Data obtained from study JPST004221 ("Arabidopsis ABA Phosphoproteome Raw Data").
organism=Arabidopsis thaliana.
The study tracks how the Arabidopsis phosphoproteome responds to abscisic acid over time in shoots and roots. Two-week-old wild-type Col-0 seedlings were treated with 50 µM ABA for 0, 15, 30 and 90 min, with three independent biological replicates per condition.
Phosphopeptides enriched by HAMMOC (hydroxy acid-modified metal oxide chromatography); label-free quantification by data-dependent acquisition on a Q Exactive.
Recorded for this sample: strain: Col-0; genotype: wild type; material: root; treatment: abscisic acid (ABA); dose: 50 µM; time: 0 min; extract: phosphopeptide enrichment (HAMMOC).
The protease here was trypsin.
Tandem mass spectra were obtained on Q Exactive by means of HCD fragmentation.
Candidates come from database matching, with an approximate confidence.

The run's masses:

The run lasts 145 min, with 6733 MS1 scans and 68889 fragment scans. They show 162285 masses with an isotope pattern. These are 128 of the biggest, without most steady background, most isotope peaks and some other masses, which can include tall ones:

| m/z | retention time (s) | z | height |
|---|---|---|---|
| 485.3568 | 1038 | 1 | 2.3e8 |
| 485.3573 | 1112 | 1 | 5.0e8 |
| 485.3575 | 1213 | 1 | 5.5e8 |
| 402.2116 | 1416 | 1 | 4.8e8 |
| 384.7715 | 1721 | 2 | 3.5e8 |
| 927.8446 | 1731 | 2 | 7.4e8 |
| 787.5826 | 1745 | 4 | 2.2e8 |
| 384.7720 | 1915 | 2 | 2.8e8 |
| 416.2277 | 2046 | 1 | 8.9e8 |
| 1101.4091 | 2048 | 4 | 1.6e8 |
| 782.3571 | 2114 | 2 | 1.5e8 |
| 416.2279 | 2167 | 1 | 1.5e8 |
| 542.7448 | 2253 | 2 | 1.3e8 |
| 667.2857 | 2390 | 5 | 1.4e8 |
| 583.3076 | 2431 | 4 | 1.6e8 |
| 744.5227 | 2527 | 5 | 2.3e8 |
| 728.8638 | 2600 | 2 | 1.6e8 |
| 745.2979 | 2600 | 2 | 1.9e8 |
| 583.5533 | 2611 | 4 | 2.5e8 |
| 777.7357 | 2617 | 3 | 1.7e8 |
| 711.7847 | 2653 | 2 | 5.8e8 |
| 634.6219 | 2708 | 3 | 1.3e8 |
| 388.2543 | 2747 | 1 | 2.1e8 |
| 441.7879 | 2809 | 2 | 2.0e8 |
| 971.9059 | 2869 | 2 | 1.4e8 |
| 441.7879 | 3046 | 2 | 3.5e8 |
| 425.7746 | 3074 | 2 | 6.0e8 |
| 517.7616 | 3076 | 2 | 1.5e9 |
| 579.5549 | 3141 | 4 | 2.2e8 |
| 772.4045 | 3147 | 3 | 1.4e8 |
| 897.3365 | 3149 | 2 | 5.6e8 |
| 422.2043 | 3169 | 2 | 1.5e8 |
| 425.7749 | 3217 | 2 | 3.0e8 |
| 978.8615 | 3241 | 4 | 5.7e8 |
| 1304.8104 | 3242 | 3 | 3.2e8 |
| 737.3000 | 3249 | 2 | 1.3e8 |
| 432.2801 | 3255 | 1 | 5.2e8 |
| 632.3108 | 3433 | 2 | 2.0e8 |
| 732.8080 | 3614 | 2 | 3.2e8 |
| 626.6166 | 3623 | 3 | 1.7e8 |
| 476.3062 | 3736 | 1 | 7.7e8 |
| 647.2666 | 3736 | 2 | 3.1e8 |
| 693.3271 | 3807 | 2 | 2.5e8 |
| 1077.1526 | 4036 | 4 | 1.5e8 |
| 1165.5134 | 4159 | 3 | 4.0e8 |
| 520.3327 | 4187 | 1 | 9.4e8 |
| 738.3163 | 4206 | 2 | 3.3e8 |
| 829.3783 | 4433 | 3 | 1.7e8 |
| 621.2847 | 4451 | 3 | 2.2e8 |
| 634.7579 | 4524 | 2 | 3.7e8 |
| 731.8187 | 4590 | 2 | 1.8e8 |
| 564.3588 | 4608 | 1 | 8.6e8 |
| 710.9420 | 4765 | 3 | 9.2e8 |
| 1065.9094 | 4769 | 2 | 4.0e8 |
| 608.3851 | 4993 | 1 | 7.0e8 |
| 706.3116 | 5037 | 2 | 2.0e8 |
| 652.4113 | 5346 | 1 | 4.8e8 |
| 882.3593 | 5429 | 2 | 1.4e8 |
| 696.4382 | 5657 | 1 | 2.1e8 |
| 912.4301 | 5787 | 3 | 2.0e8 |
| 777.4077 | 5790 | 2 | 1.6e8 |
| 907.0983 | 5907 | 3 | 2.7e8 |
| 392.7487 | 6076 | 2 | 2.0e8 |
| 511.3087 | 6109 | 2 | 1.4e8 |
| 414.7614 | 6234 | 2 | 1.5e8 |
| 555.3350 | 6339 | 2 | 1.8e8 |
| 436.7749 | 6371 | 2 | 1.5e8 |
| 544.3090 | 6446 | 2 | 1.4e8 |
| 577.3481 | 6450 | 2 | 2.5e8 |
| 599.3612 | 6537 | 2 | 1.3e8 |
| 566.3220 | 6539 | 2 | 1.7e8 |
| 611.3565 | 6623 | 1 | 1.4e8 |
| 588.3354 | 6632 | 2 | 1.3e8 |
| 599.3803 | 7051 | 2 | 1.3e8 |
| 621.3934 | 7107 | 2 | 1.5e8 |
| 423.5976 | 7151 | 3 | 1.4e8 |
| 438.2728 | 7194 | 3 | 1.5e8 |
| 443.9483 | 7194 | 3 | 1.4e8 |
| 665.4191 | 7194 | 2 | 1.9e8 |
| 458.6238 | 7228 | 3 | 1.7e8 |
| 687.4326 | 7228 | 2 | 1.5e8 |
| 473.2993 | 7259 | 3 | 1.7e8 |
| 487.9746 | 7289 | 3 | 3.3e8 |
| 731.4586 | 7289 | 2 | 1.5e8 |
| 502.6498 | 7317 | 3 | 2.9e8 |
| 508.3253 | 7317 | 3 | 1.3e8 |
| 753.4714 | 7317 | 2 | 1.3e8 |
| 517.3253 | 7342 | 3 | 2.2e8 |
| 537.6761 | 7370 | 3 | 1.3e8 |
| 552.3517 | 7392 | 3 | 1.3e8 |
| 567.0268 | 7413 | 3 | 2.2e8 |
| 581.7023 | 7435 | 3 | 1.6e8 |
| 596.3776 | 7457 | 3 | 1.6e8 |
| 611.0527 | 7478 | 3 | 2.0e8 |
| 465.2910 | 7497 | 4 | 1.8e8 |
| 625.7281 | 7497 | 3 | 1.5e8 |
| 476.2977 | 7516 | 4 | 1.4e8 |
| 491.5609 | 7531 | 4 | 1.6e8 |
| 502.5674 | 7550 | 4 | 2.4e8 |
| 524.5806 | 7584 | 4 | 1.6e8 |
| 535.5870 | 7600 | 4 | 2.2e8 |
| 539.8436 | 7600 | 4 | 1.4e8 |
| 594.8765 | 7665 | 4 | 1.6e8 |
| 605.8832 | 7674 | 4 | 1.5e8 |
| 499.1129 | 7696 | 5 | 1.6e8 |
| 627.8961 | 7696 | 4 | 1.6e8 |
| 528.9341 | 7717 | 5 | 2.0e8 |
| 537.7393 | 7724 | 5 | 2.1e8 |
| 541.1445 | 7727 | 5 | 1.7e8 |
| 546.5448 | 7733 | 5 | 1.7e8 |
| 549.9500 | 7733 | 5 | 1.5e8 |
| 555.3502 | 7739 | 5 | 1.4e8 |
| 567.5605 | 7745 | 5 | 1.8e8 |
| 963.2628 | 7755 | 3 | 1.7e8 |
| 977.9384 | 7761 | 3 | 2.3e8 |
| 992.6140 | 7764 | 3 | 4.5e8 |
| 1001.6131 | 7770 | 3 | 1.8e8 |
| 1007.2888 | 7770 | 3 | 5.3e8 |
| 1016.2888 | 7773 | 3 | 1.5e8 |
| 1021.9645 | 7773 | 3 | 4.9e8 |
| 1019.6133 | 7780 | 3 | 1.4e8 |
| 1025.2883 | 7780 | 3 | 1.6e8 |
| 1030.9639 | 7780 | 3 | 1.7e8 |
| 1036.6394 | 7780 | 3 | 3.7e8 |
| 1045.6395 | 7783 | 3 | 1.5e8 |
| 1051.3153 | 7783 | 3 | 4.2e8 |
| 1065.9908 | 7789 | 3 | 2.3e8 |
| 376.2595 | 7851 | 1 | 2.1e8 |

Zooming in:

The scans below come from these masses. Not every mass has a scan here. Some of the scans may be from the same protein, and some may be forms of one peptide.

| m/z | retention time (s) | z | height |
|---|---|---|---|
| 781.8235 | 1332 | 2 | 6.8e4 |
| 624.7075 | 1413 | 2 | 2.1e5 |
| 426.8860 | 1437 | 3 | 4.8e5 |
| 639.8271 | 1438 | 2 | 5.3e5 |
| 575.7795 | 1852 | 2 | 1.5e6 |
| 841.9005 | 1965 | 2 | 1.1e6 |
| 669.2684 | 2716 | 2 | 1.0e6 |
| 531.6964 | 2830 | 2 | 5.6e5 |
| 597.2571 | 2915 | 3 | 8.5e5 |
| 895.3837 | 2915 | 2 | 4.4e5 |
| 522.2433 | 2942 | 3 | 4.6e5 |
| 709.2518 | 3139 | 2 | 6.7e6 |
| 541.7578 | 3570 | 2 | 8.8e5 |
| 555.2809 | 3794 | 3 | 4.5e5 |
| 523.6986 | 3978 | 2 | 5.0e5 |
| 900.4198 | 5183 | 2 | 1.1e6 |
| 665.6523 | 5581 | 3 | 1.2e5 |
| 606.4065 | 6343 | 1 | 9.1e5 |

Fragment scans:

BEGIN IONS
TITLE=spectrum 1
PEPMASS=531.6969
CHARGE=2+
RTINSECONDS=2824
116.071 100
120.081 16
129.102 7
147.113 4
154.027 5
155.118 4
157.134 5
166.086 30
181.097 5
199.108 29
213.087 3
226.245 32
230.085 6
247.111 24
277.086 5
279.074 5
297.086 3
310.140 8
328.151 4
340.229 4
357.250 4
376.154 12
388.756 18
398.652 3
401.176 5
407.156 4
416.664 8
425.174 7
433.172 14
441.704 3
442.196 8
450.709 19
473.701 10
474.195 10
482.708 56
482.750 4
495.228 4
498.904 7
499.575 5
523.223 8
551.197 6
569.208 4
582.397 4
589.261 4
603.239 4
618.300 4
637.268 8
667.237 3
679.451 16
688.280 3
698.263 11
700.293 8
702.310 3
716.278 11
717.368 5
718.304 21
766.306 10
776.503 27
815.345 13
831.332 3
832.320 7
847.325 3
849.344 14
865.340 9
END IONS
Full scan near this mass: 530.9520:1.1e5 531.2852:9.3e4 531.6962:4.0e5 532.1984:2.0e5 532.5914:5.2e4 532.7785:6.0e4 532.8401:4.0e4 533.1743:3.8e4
Fragment matches:
ion	m/z
y1 +P	116.071
y2 +T(+79.97)	297.086
b2 +VM(+15.99)	247.111
b3 +E	376.154
b4 +F	523.223
b5 +N	637.268
b6 +E	766.306
y2-H3PO4	199.108
y2-H2O	279.074
y3-H3PO4	328.151
y4-H3PO4	442.196
y5-H3PO4	589.261
y6-H3PO4	718.304
y7-H3PO4	865.340
b6-CH4SO	702.310
b7-H3PO4	849.344
a4	495.228
parent-H3PO4 2+	482.708
int. M(+15.99)E	277.086
imm F	120.081
Candidate: VM(+15.99)EFNET(+79.97)P
Conf.: very strong

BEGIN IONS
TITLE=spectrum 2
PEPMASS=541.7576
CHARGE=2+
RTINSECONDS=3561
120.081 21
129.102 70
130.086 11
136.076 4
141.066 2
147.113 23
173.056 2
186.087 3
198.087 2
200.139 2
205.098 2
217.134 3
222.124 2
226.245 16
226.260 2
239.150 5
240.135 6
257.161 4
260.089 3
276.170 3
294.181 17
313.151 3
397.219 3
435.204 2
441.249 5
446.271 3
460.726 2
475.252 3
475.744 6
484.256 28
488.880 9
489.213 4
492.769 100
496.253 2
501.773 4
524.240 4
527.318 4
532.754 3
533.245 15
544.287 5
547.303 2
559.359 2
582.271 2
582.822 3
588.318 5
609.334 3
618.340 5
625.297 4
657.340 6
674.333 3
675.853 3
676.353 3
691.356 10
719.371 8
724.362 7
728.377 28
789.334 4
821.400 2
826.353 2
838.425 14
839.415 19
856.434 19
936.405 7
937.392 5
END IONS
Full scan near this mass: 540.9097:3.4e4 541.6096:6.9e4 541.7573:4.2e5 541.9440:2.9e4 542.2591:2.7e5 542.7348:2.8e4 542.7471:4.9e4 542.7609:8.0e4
Fragment matches:
ion	m/z
y1 +K	147.113
y2 +F	294.181
y3 +F	441.249
y4 +F	588.318
y6 +AS(+79.97)	826.353
b2 +KQ	257.161
b6	789.334
b7 +F	936.405
y1-H2O	129.102
y1-NH3	130.086
y2-H2O	276.170
y5-H3PO4	657.340
y6-H3PO4	728.377
y7-H3PO4	856.434
y7-NH3	937.392
b2-H2O	239.150
b2-NH3	240.135
b4-H3PO4	397.219
b5-H3PO4	544.287
b6-H3PO4	691.356
b7-H3PO4	838.425
parent-H3PO4 2+	492.769
parent-H2O 2+	532.754
parent-NH3 2+	533.245
imm F	120.081
Candidate: KQAS(+79.97)FFFK
Conf.: very strong

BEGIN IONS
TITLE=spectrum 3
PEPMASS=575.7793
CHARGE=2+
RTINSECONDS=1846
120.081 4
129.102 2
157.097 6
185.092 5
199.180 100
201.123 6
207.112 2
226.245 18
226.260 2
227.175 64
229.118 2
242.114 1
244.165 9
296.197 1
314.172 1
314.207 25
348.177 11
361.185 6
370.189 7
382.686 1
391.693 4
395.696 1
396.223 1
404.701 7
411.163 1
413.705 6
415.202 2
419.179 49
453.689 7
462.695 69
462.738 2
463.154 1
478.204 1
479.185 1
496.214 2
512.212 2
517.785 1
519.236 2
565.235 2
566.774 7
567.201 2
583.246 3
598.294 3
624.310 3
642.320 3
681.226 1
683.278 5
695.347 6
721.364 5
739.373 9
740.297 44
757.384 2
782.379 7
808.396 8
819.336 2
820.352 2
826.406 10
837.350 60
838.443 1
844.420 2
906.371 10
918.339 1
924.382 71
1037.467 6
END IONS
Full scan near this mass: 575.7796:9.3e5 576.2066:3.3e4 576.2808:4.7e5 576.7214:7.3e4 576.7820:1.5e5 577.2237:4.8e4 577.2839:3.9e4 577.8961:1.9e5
Fragment matches:
ion	m/z
y2 +PK	244.165
y3 +S(+79.97)	411.163
y4 +T	512.212
y6 +GN	683.278
y7 +G	740.297
y8 +P	837.350
y8 2+	419.179
y9 +S	924.382
y9 2+	462.695
y10 +I	1037.467
y10 2+	519.236
b2 +II	227.175
b3 +S	314.207
y1-H2O	129.102
y7-H3PO4	642.320
y8-H3PO4	739.373
y8-H2O	819.336
y8-H3PO4 2+	370.189
y9-H3PO4	826.406
y9-H2O	906.371
y9-H3PO4 2+	413.705
y9-H2O 2+	453.689
b3-H2O	296.197
a2	199.180
parent-H2O 2+	566.774
int. SP-CO	157.097
int. SP	185.092
int. IS	201.123
int. SPG	242.114
Candidate: IISPGGNTS(+79.97)PK
Conf.: strong

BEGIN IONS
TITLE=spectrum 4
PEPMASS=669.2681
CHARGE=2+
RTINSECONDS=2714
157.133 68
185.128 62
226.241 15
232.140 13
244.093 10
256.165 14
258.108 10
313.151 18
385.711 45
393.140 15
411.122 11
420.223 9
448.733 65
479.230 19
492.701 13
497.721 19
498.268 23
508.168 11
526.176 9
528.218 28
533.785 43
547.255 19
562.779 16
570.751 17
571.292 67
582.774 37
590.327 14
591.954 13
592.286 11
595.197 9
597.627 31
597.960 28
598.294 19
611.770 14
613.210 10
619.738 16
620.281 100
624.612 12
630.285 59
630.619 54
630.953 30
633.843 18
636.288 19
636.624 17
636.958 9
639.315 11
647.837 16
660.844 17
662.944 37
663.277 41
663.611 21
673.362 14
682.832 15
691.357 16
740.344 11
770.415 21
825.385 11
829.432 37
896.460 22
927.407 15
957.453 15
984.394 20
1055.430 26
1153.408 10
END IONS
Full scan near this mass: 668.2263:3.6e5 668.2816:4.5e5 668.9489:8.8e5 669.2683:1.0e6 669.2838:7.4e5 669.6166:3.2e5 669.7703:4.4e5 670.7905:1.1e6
Fragment matches:
ion	m/z
y9	1153.408
b2 +AL	185.128
b3 +A	256.165
b8	927.407
y3-H3PO4	313.151
y8-H3PO4	984.394
y8-H3PO4 2+	492.701
y9-H3PO4	1055.430
y9-H3PO4 2+	528.218
b8-H3PO4	829.432
a2	157.133
parent-H3PO4 2+	620.281
Candidate: ALAS(+79.97)FRSNPT(+79.97)N
Conf.: weak
Lower-ranked matches: ALASFRS(+79.97)NPT(+79.97)N - weak
Too few site-determining ions to place the modification firmly.

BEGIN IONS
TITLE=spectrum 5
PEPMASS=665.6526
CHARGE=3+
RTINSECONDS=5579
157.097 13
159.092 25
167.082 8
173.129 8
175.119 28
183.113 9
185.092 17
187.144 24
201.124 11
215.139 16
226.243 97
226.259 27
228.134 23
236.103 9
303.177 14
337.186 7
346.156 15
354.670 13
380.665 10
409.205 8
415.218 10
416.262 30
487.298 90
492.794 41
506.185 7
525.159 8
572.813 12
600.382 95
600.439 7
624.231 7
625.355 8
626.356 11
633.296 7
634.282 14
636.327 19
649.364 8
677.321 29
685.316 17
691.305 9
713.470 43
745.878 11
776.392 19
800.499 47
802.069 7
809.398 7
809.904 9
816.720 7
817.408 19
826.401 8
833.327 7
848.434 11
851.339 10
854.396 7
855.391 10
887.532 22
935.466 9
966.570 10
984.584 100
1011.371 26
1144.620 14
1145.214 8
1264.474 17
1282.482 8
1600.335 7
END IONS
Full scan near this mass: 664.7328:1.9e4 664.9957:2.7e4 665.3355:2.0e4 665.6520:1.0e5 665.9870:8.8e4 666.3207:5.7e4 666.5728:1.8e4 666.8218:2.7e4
Fragment matches:
ion	m/z
y1 +R	175.119
y2 +Q	303.177
y3 +L	416.262
y4 +A	487.298
y5 +L	600.382
y6 +I	713.470
y7 +S	800.499
y8 +S	887.532
y9 +P	984.584
y9 2+	492.794
y10 +C(+57.02)	1144.620
y10 2+	572.813
b2 +IN	228.134
b6	634.282
b7 +G	691.305
b8 +C(+57.02)	851.339
b9 +C(+57.02)	1011.371
b12 +PSS	1282.482
y9-H2O	966.570
b8-H2O	833.327
b12-H2O	1264.474
int. PS-CO	157.097
int. PS-H2O	167.082
int. SI-CO	173.129
int. SI-H2O	183.113
int. PS	185.092
int. SI	201.124
int. FGC(+57.02)C(+57.02)	525.159
Candidate: INN(+0.98)GSFGC(+57.02)C(+57.02)PSSILALQR
Conf.: strong

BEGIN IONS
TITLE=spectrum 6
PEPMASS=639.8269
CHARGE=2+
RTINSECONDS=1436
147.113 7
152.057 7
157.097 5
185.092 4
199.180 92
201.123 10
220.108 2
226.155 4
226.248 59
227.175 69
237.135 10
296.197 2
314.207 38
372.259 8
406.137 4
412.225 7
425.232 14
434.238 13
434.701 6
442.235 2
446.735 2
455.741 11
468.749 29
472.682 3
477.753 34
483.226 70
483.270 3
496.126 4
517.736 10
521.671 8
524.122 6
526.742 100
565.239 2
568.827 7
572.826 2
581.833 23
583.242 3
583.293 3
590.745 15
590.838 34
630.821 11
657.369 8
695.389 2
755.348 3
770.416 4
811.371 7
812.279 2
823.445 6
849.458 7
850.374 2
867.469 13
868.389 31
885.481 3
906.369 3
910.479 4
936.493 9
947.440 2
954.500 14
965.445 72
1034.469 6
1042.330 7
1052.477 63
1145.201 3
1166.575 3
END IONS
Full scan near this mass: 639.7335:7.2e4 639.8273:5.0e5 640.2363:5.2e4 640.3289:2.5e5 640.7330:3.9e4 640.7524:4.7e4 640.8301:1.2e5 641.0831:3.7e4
Against scan 3, the neutral mass is about 128.10 Da heavier. Shared peaks include that scan's b2 and b3. Moved by the same mass, divided by the ion's charge: scan 3's y2 to 372.259 (y3 here), y6 to 811.371 (y7 here), y7 to 868.389 (y8 here), y8 to 965.445 (y9 here), y8 2+ to 483.226 (y9 2+ here).
Fragment matches:
ion	m/z
y1 +K	147.113
y3 +PK	372.259
y7	811.371
y8 +G	868.389
y8 2+	434.701
y9 +P	965.445
y9 2+	483.226
y10 +S	1052.477
y10 2+	526.742
b2 +II	227.175
b3 +S	314.207
y8-H3PO4	770.416
y8-H2O	850.374
y9-H3PO4	867.469
y9-H2O	947.440
y9-H3PO4 2+	434.238
y10-H3PO4	954.500
y10-H2O	1034.469
y10-H3PO4 2+	477.753
y10-H2O 2+	517.736
b3-H2O	296.197
a2	199.180
parent-H3PO4 2+	590.838
parent-H2O 2+	630.821
int. SP-CO	157.097
int. SP	185.092
int. IS	201.123
int. PK	226.155
Candidate: IISPGGNTS(+79.97)PKK
Conf.: strong
Lower-ranked matches: IISPGGNT(+79.97)SPKK - very weak
Too few site-determining ions to place the modification firmly.

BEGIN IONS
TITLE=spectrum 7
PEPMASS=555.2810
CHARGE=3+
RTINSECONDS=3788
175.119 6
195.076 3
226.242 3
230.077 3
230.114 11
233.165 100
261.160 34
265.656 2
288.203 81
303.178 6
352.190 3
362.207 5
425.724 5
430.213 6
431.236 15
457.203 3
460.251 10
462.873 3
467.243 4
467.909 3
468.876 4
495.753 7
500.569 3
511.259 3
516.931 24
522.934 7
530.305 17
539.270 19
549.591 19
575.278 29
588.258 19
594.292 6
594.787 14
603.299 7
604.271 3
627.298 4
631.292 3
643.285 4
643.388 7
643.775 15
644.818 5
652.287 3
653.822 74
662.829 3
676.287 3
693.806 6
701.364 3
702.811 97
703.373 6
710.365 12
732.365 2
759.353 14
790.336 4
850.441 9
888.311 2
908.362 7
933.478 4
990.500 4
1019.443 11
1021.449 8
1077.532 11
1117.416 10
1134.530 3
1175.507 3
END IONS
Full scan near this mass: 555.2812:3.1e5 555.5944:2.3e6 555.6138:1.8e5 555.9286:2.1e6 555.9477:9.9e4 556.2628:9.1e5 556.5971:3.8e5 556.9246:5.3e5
Fragment matches:
ion	m/z
y1 +R	175.119
y3 +AG	303.178
y4 +Q	431.236
y5 +V	530.305
y5 2+	265.656
y6 +I	643.388
b2 +DN	230.077
b7	908.362
b8 +I	1021.449
b9 +I	1134.530
Candidate: DNEEYKEIIVQAGR
Conf.: strong

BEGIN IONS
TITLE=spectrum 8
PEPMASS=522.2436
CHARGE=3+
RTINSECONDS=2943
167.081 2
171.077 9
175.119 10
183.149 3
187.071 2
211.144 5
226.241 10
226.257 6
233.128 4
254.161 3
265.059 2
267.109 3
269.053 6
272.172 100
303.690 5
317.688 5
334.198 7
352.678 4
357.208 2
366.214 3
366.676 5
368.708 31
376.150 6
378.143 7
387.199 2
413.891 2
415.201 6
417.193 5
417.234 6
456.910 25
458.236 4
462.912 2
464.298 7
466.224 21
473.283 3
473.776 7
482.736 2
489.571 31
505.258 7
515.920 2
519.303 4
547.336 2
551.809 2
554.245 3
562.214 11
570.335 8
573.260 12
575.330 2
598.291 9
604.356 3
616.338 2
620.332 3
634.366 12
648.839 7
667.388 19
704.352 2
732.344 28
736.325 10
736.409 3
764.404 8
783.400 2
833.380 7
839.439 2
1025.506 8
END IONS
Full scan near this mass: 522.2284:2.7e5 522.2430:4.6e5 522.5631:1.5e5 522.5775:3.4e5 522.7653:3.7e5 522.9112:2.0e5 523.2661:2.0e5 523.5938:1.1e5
Fragment matches:
ion	m/z
y1 +R	175.119
y2 +P	272.172
y3 +D	387.199
y4 +A	458.236
y5 +D	573.260
y6 +Y	736.325
y7 +P	833.380
y7 2+	417.193
y11 2+	648.839
b2 +ST(+79.97)	269.053
b6	732.344
b6 2+	366.676
b7 2+ +P	415.201
b9 2+ +YD	554.245
y2-H2O	254.161
y9-H2O	1025.506
b2-H3PO4	171.077
b6-H3PO4	634.366
b6-H3PO4 2+	317.688
b7-H3PO4 2+	366.214
b9-H3PO4 2+	505.258
b11-H3PO4 2+	598.291
a6	704.352
int. PL-CO	183.149
int. DA	187.071
int. PL	211.144
int. PYD	376.150
int. PRPL	464.298
int. PYDAD	562.214
Candidate: ST(+79.97)PRPLPYDADPR
Conf.: moderate
Lower-ranked matches: S(+79.97)TPRPLPYDADPR - very weak
Too few site-determining ions to place the modification firmly.

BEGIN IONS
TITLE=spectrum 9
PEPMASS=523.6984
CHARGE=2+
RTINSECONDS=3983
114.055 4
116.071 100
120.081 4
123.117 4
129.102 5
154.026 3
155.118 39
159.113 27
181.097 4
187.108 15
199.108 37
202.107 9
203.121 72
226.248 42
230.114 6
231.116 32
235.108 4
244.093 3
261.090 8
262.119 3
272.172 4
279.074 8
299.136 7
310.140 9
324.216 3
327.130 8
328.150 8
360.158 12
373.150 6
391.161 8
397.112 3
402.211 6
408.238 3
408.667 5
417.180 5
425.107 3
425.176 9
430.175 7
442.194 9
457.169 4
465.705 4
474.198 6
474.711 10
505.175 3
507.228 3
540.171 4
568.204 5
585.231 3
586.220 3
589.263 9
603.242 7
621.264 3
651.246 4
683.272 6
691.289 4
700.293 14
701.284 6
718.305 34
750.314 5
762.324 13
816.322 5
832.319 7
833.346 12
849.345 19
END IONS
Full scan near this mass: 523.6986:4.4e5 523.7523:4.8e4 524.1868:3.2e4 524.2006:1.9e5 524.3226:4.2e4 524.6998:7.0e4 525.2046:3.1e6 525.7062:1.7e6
Against scan 1, this peptide measures about 16.00 Da lighter. Shared peaks include scan 1's y1. Shifted by that mass: that scan's b2 to 231.116, b3 to 360.158, b4 to 507.228, b5 to 621.264, b6 to 750.314.
Fragment matches:
ion	m/z
y1 +P	116.071
y4 +NET(+79.97)	540.171
b2 +VM	231.116
b3 +E	360.158
b4 +F	507.228
b5 +N	621.264
b6 +E	750.314
y2-H3PO4	199.108
y2-H2O	279.074
y3-H3PO4	328.150
y4-H3PO4	442.194
y5-H3PO4	589.263
y6-H3PO4	718.305
y7-H3PO4	849.345
b7-H3PO4	833.346
a2	203.121
parent-H3PO4 2+	474.711
int. NE	244.093
int. ME	261.090
int. FN	262.119
int. EFN-H2O	373.150
int. EFN	391.161
int. NET(+79.97)	425.107
imm F	120.081
Candidate: VMEFNET(+79.97)P
Conf.: very strong

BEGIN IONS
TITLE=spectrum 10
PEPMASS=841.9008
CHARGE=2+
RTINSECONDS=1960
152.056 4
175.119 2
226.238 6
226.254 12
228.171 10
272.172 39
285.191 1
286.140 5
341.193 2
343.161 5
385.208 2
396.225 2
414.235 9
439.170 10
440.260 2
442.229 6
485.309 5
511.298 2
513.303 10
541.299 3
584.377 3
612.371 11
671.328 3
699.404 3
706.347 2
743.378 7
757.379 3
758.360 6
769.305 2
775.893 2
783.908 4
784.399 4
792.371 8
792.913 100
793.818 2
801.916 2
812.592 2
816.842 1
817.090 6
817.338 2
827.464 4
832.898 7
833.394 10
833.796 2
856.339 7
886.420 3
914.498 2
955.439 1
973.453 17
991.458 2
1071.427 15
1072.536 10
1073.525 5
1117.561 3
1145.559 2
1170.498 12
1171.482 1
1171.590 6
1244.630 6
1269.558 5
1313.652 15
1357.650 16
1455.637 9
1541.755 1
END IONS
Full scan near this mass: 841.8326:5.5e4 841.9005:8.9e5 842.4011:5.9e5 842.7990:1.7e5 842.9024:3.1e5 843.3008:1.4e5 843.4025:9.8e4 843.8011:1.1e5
Fragment matches:
ion	m/z
y1 +R	175.119
y2 +P	272.172
y3 +S(+79.97)	439.170
y6 +C(+57.02)AV	769.305
y7 +S	856.339
y9 +SQ	1071.427
y10 +V	1170.498
y11 +V	1269.558
y13 +GE	1455.637
y14 2+ +K	792.371
b2 +VK	228.171
b3 +G	285.191
b4 +E	414.235
b5 +V	513.303
b6 +V	612.371
b7 +S	699.404
b8 +Q	827.464
b9 +S	914.498
b11 +C(+57.02)A	1145.559
b12 +V	1244.630
y3-H3PO4	341.193
y4-H3PO4	440.260
y5-H3PO4	511.298
y6-H3PO4	671.328
y7-H3PO4	758.360
y8-H3PO4	886.420
y9-H3PO4	973.453
y11-H3PO4	1171.590
y13-H3PO4	1357.650
y14-H3PO4 2+	743.378
b4-H2O	396.225
b13-H3PO4	1313.652
a5	485.309
a6	584.377
a11	1117.561
parent-H3PO4 2+	792.913
parent-H2O 2+	832.898
parent-NH3 2+	833.394
int. GEV	286.140
int. GEVV	385.208
Candidate: VKGEVVSQSC(+57.02)AVS(+79.97)PR
Conf.: very strong

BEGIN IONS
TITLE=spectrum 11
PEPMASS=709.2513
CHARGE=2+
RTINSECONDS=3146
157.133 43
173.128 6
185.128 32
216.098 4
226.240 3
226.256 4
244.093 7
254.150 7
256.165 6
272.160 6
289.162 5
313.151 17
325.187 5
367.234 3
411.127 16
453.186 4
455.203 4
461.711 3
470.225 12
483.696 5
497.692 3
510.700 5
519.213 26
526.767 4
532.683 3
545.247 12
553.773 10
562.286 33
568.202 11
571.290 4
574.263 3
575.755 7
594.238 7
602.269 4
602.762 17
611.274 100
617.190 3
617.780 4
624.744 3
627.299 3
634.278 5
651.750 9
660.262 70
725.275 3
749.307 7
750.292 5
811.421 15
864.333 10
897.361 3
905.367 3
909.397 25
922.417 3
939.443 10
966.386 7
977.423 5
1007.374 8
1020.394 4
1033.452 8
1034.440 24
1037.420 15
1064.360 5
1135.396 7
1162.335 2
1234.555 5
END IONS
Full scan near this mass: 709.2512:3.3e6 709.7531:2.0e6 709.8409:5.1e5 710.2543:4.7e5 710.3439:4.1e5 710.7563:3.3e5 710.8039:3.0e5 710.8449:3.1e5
Fragment matches:
ion	m/z
y3 +PT(+79.97)N	411.127
y8	1162.335
y9 2+ +A	617.190
b2 +AL	185.128
b3 +A	256.165
b8	1007.374
y2-H3PO4	216.098
y3-H3PO4	313.151
y6-H3PO4	750.292
y7-H3PO4	897.361
y8-H3PO4	1064.360
y8-H3PO4 2+	532.683
y9-H3PO4	1135.396
y9-H3PO4 2+	568.202
y10-H3PO4 2+	624.744
b4-H3PO4	325.187
b8-H3PO4	909.397
b8-H3PO4 2+	455.203
b10-H3PO4 2+	594.238
a2	157.133
parent-H3PO4 2+	660.262
Candidate: ALAS(+79.97)FRS(+79.97)NPT(+79.97)N
Conf.: very strong

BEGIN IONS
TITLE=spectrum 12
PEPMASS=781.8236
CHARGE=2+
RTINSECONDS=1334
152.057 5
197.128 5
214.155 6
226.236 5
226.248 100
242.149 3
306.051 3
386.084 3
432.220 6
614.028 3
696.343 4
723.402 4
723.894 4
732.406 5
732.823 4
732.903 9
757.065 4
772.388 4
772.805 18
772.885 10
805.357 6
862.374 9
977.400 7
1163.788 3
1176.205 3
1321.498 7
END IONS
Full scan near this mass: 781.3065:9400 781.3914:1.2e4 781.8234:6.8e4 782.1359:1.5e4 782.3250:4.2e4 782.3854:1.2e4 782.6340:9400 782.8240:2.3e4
Fragment matches:
ion	m/z
y3 +EQR	432.220
y6 +PM(+15.99)E	805.357
y7 +G	862.374
y8 +D	977.400
y11 +NDD	1321.498
b2 +QI	242.149
a2	214.155
Candidate: QINDDDGPM(+15.99)EEQR
Conf.: strong

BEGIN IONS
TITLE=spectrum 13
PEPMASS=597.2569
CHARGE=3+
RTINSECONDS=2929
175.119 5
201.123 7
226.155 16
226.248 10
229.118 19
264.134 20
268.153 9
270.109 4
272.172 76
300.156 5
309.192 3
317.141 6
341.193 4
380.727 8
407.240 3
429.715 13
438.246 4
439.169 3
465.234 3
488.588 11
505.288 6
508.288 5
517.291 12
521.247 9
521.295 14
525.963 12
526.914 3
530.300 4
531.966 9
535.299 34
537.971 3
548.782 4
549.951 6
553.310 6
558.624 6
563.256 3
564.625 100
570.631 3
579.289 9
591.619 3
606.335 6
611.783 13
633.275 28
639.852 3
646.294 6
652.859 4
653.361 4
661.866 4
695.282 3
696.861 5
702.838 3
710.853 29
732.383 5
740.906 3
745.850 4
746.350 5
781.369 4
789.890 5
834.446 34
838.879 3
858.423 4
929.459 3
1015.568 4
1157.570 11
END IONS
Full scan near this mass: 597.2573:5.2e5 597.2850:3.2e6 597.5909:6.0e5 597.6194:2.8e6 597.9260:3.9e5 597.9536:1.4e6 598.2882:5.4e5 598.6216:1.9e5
Fragment matches:
ion	m/z
y1 +R	175.119
y9 2+	563.256
y10 2+ +P	611.783
y11 2+ +S(+79.97)	695.282
y11-H3PO4 2+	646.294
y12-H3PO4 2+	702.838
y13-H3PO4 2+	746.350
b3-H2O	270.109
Candidate: (+42.01)-ASSLS(+79.97)PPEEASYHHR
Conf.: strong

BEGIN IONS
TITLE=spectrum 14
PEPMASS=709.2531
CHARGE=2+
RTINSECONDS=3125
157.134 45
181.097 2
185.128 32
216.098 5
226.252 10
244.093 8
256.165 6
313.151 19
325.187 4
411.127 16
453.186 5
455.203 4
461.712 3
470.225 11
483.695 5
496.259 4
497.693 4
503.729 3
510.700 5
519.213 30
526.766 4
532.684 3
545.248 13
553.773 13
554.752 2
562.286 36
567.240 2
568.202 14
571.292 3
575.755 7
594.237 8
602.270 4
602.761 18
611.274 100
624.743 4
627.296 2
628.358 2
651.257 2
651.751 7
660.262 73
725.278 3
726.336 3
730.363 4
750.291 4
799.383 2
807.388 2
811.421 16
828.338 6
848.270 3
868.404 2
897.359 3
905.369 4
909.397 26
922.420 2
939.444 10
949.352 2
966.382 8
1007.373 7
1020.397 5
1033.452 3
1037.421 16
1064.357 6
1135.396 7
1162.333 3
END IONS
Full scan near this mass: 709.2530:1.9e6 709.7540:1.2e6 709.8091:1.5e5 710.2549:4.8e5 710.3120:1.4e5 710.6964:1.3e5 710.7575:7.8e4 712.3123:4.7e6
The same precursor as scan 11 and at about the same time. The peaks in common include scan 11's b2, b3, b8, y3 and y8.
Fragment matches:
ion	m/z
y3 +PT(+79.97)N	411.127
y6 +RS(+79.97)N	848.270
y8 +S(+79.97)F	1162.333
b2 +AL	185.128
b3 +A	256.165
b6 +S(+79.97)FR	726.336
b8 +S(+79.97)N	1007.373
y2-H3PO4	216.098
y3-H3PO4	313.151
y6-H3PO4	750.291
y7-H3PO4	897.359
y8-H3PO4	1064.357
y8-H3PO4 2+	532.684
y9-H3PO4	1135.396
y9-H3PO4 2+	568.202
y10-H3PO4 2+	624.743
b4-H3PO4	325.187
b6-H3PO4	628.358
b8-H3PO4	909.397
b8-H3PO4 2+	455.203
b9-H3PO4 2+	503.729
b10-H3PO4 2+	594.237
a2	157.134
parent-H3PO4 2+	660.262
Candidate: ALAS(+79.97)FRS(+79.97)NPT(+79.97)N
Conf.: very strong

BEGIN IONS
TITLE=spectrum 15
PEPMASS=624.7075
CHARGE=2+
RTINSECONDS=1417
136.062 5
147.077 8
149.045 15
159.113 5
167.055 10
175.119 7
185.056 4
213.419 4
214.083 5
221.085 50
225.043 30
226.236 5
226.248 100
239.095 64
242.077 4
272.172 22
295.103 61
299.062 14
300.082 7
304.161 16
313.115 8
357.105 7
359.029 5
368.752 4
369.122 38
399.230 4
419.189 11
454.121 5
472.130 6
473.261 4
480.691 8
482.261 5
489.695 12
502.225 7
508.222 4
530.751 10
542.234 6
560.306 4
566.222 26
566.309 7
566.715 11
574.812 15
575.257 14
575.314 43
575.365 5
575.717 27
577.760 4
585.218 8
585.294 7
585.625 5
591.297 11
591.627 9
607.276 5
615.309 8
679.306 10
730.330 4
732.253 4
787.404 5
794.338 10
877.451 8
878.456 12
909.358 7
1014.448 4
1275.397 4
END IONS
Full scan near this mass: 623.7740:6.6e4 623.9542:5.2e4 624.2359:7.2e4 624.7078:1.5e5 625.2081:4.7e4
Fragment matches:
ion	m/z
y1 +R	175.119
y2 +E	304.161
y3 +D	419.189
y4 +M(+15.99)	566.222
y5 +I	679.306
y6 +D	794.338
y7 +D	909.358
y4-CH4SO	502.225
y5-CH4SO	615.309
y8-H3PO4 2+	489.695
b3-H3PO4	242.077
b4-H3PO4	357.105
b5-H3PO4	472.130
b6-H3PO4	585.218
b7-H3PO4	732.253
parent-H3PO4 2+	575.717
Candidate: GDS(+79.97)DDIM(+15.99)DER
Conf.: very strong

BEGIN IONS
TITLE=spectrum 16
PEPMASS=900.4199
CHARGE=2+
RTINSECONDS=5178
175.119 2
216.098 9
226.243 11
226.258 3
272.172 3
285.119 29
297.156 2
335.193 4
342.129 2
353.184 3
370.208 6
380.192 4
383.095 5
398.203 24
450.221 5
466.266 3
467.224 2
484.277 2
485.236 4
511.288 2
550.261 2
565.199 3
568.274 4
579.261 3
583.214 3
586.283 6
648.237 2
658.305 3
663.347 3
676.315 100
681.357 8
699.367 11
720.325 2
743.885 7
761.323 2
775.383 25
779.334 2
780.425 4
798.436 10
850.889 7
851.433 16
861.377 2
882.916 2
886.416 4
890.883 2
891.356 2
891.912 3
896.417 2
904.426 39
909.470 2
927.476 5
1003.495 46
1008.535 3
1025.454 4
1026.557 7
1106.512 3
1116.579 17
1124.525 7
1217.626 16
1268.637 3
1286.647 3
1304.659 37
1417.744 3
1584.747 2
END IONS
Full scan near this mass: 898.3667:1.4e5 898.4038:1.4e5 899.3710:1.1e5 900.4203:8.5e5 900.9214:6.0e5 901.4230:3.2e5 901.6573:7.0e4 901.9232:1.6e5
Fragment matches:
ion	m/z
y3 +STK	335.193
y4 +D	450.221
y5 +E	579.261
y6 +P	676.315
y7 +V	775.383
y8 +E	904.426
y9 +V	1003.495
y10 +L	1116.579
y11 +T	1217.626
y12 +S	1304.659
y13 +I	1417.744
y14 +S(+79.97)	1584.747
b2 +TN	216.098
b3 +S(+79.97)	383.095
b5 +IS	583.214
b8 +TLV	896.417
b9 +E	1025.454
b10 +V	1124.525
y6-H2O	658.305
y8-H2O	886.416
y12-H2O	1286.647
y14-H3PO4 2+	743.885
b3-H3PO4	285.119
b4-H3PO4	398.203
b5-H3PO4	485.236
b5-H2O	565.199
b6-H3PO4	586.283
b7-H3PO4	699.367
b7-H2O	779.334
b8-H3PO4	798.436
b9-H3PO4	927.476
b10-H2O	1106.512
parent-H3PO4 2+	851.433
parent-NH3 2+	891.912
int. PED	342.129
Candidate: TNS(+79.97)ISTLVEVPEDSTK
Conf.: very strong

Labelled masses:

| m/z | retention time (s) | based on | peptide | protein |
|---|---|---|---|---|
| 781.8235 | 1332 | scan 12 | QINDDDGPM(+15.99)EEQR | TOPTELOMERE.1 |
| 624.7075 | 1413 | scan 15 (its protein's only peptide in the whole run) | GDS(+79.97)DDIM(+15.99)DER | TWD40-2 (rests on one peptide) |
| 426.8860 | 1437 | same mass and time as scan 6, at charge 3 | IISPGGNTS(+79.97)PKK (site uncertain) | CIP4 |
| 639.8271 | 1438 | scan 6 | IISPGGNTS(+79.97)PKK (site uncertain) | CIP4 |
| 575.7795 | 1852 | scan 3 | IISPGGNTS(+79.97)PK | CIP4 |
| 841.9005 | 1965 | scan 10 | VKGEVVSQSC(+57.02)AVS(+79.97)PR | CIP4 |
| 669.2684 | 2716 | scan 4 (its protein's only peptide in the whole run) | ALAS(+79.97)FRSNPT(+79.97)N (site uncertain) | PIP2-8 (rests on one peptide) |
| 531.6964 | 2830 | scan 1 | VM(+15.99)EFNET(+79.97)P | At3g02290 |
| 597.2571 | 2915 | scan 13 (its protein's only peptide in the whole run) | (+42.01)-ASSLS(+79.97)PPEEASYHHR | CpNIFS3 (rests on one peptide) |
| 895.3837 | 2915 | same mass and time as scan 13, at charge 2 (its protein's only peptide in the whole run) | (+42.01)-ASSLS(+79.97)PPEEASYHHR | CpNIFS3 (rests on one peptide) |
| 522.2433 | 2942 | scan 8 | ST(+79.97)PRPLPYDADPR (site uncertain) | At3g02290 |
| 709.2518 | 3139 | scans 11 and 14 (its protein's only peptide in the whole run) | ALAS(+79.97)FRS(+79.97)NPT(+79.97)N | PIP2-8 (rests on one peptide) |
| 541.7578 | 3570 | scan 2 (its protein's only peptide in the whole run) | KQAS(+79.97)FFFK | ENTH domain-containing protein (A0A5S9XIC9) (rests on one peptide) |
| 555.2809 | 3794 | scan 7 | DNEEYKEIIVQAGR | TOPTELOMERE.1 |
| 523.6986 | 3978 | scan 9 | VMEFNET(+79.97)P | At3g02290 |
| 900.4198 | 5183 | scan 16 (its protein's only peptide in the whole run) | TNS(+79.97)ISTLVEVPEDSTK | YSL2 (rests on one peptide) |
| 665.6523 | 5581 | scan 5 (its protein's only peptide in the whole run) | INN(+0.98)GSFGC(+57.02)C(+57.02)PSSILALQR | CpNIFS3 (rests on one peptide) |
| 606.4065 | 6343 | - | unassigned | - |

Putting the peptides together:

- Scans 1, 8 and 9: 2 peptides of E3 ubiquitin-protein ligase At3g02290 (At3g02290, Q8LE94). These scans cover residues 79-91 and 224-231 of its 231 residues.
- Scans 3, 6 and 10: 3 peptides of COP1-interacting protein 4 (CIP4, Q9C5U5). These scans cover residues 157-168 and 188-202 of its 915 residues.
- Scans 5 and 13: 2 peptides of Probable L-cysteine desulfhydrase, chloroplastic (CpNIFS3, Q3E6S9). These scans cover residues 2-16 and 74-91 of its 475 residues.
- Scans 7 and 12: 2 peptides of Retinal-binding protein (TOPTELOMERE.1, F4K7W6). These scans cover residues 227-239 and 321-334 of its 479 residues.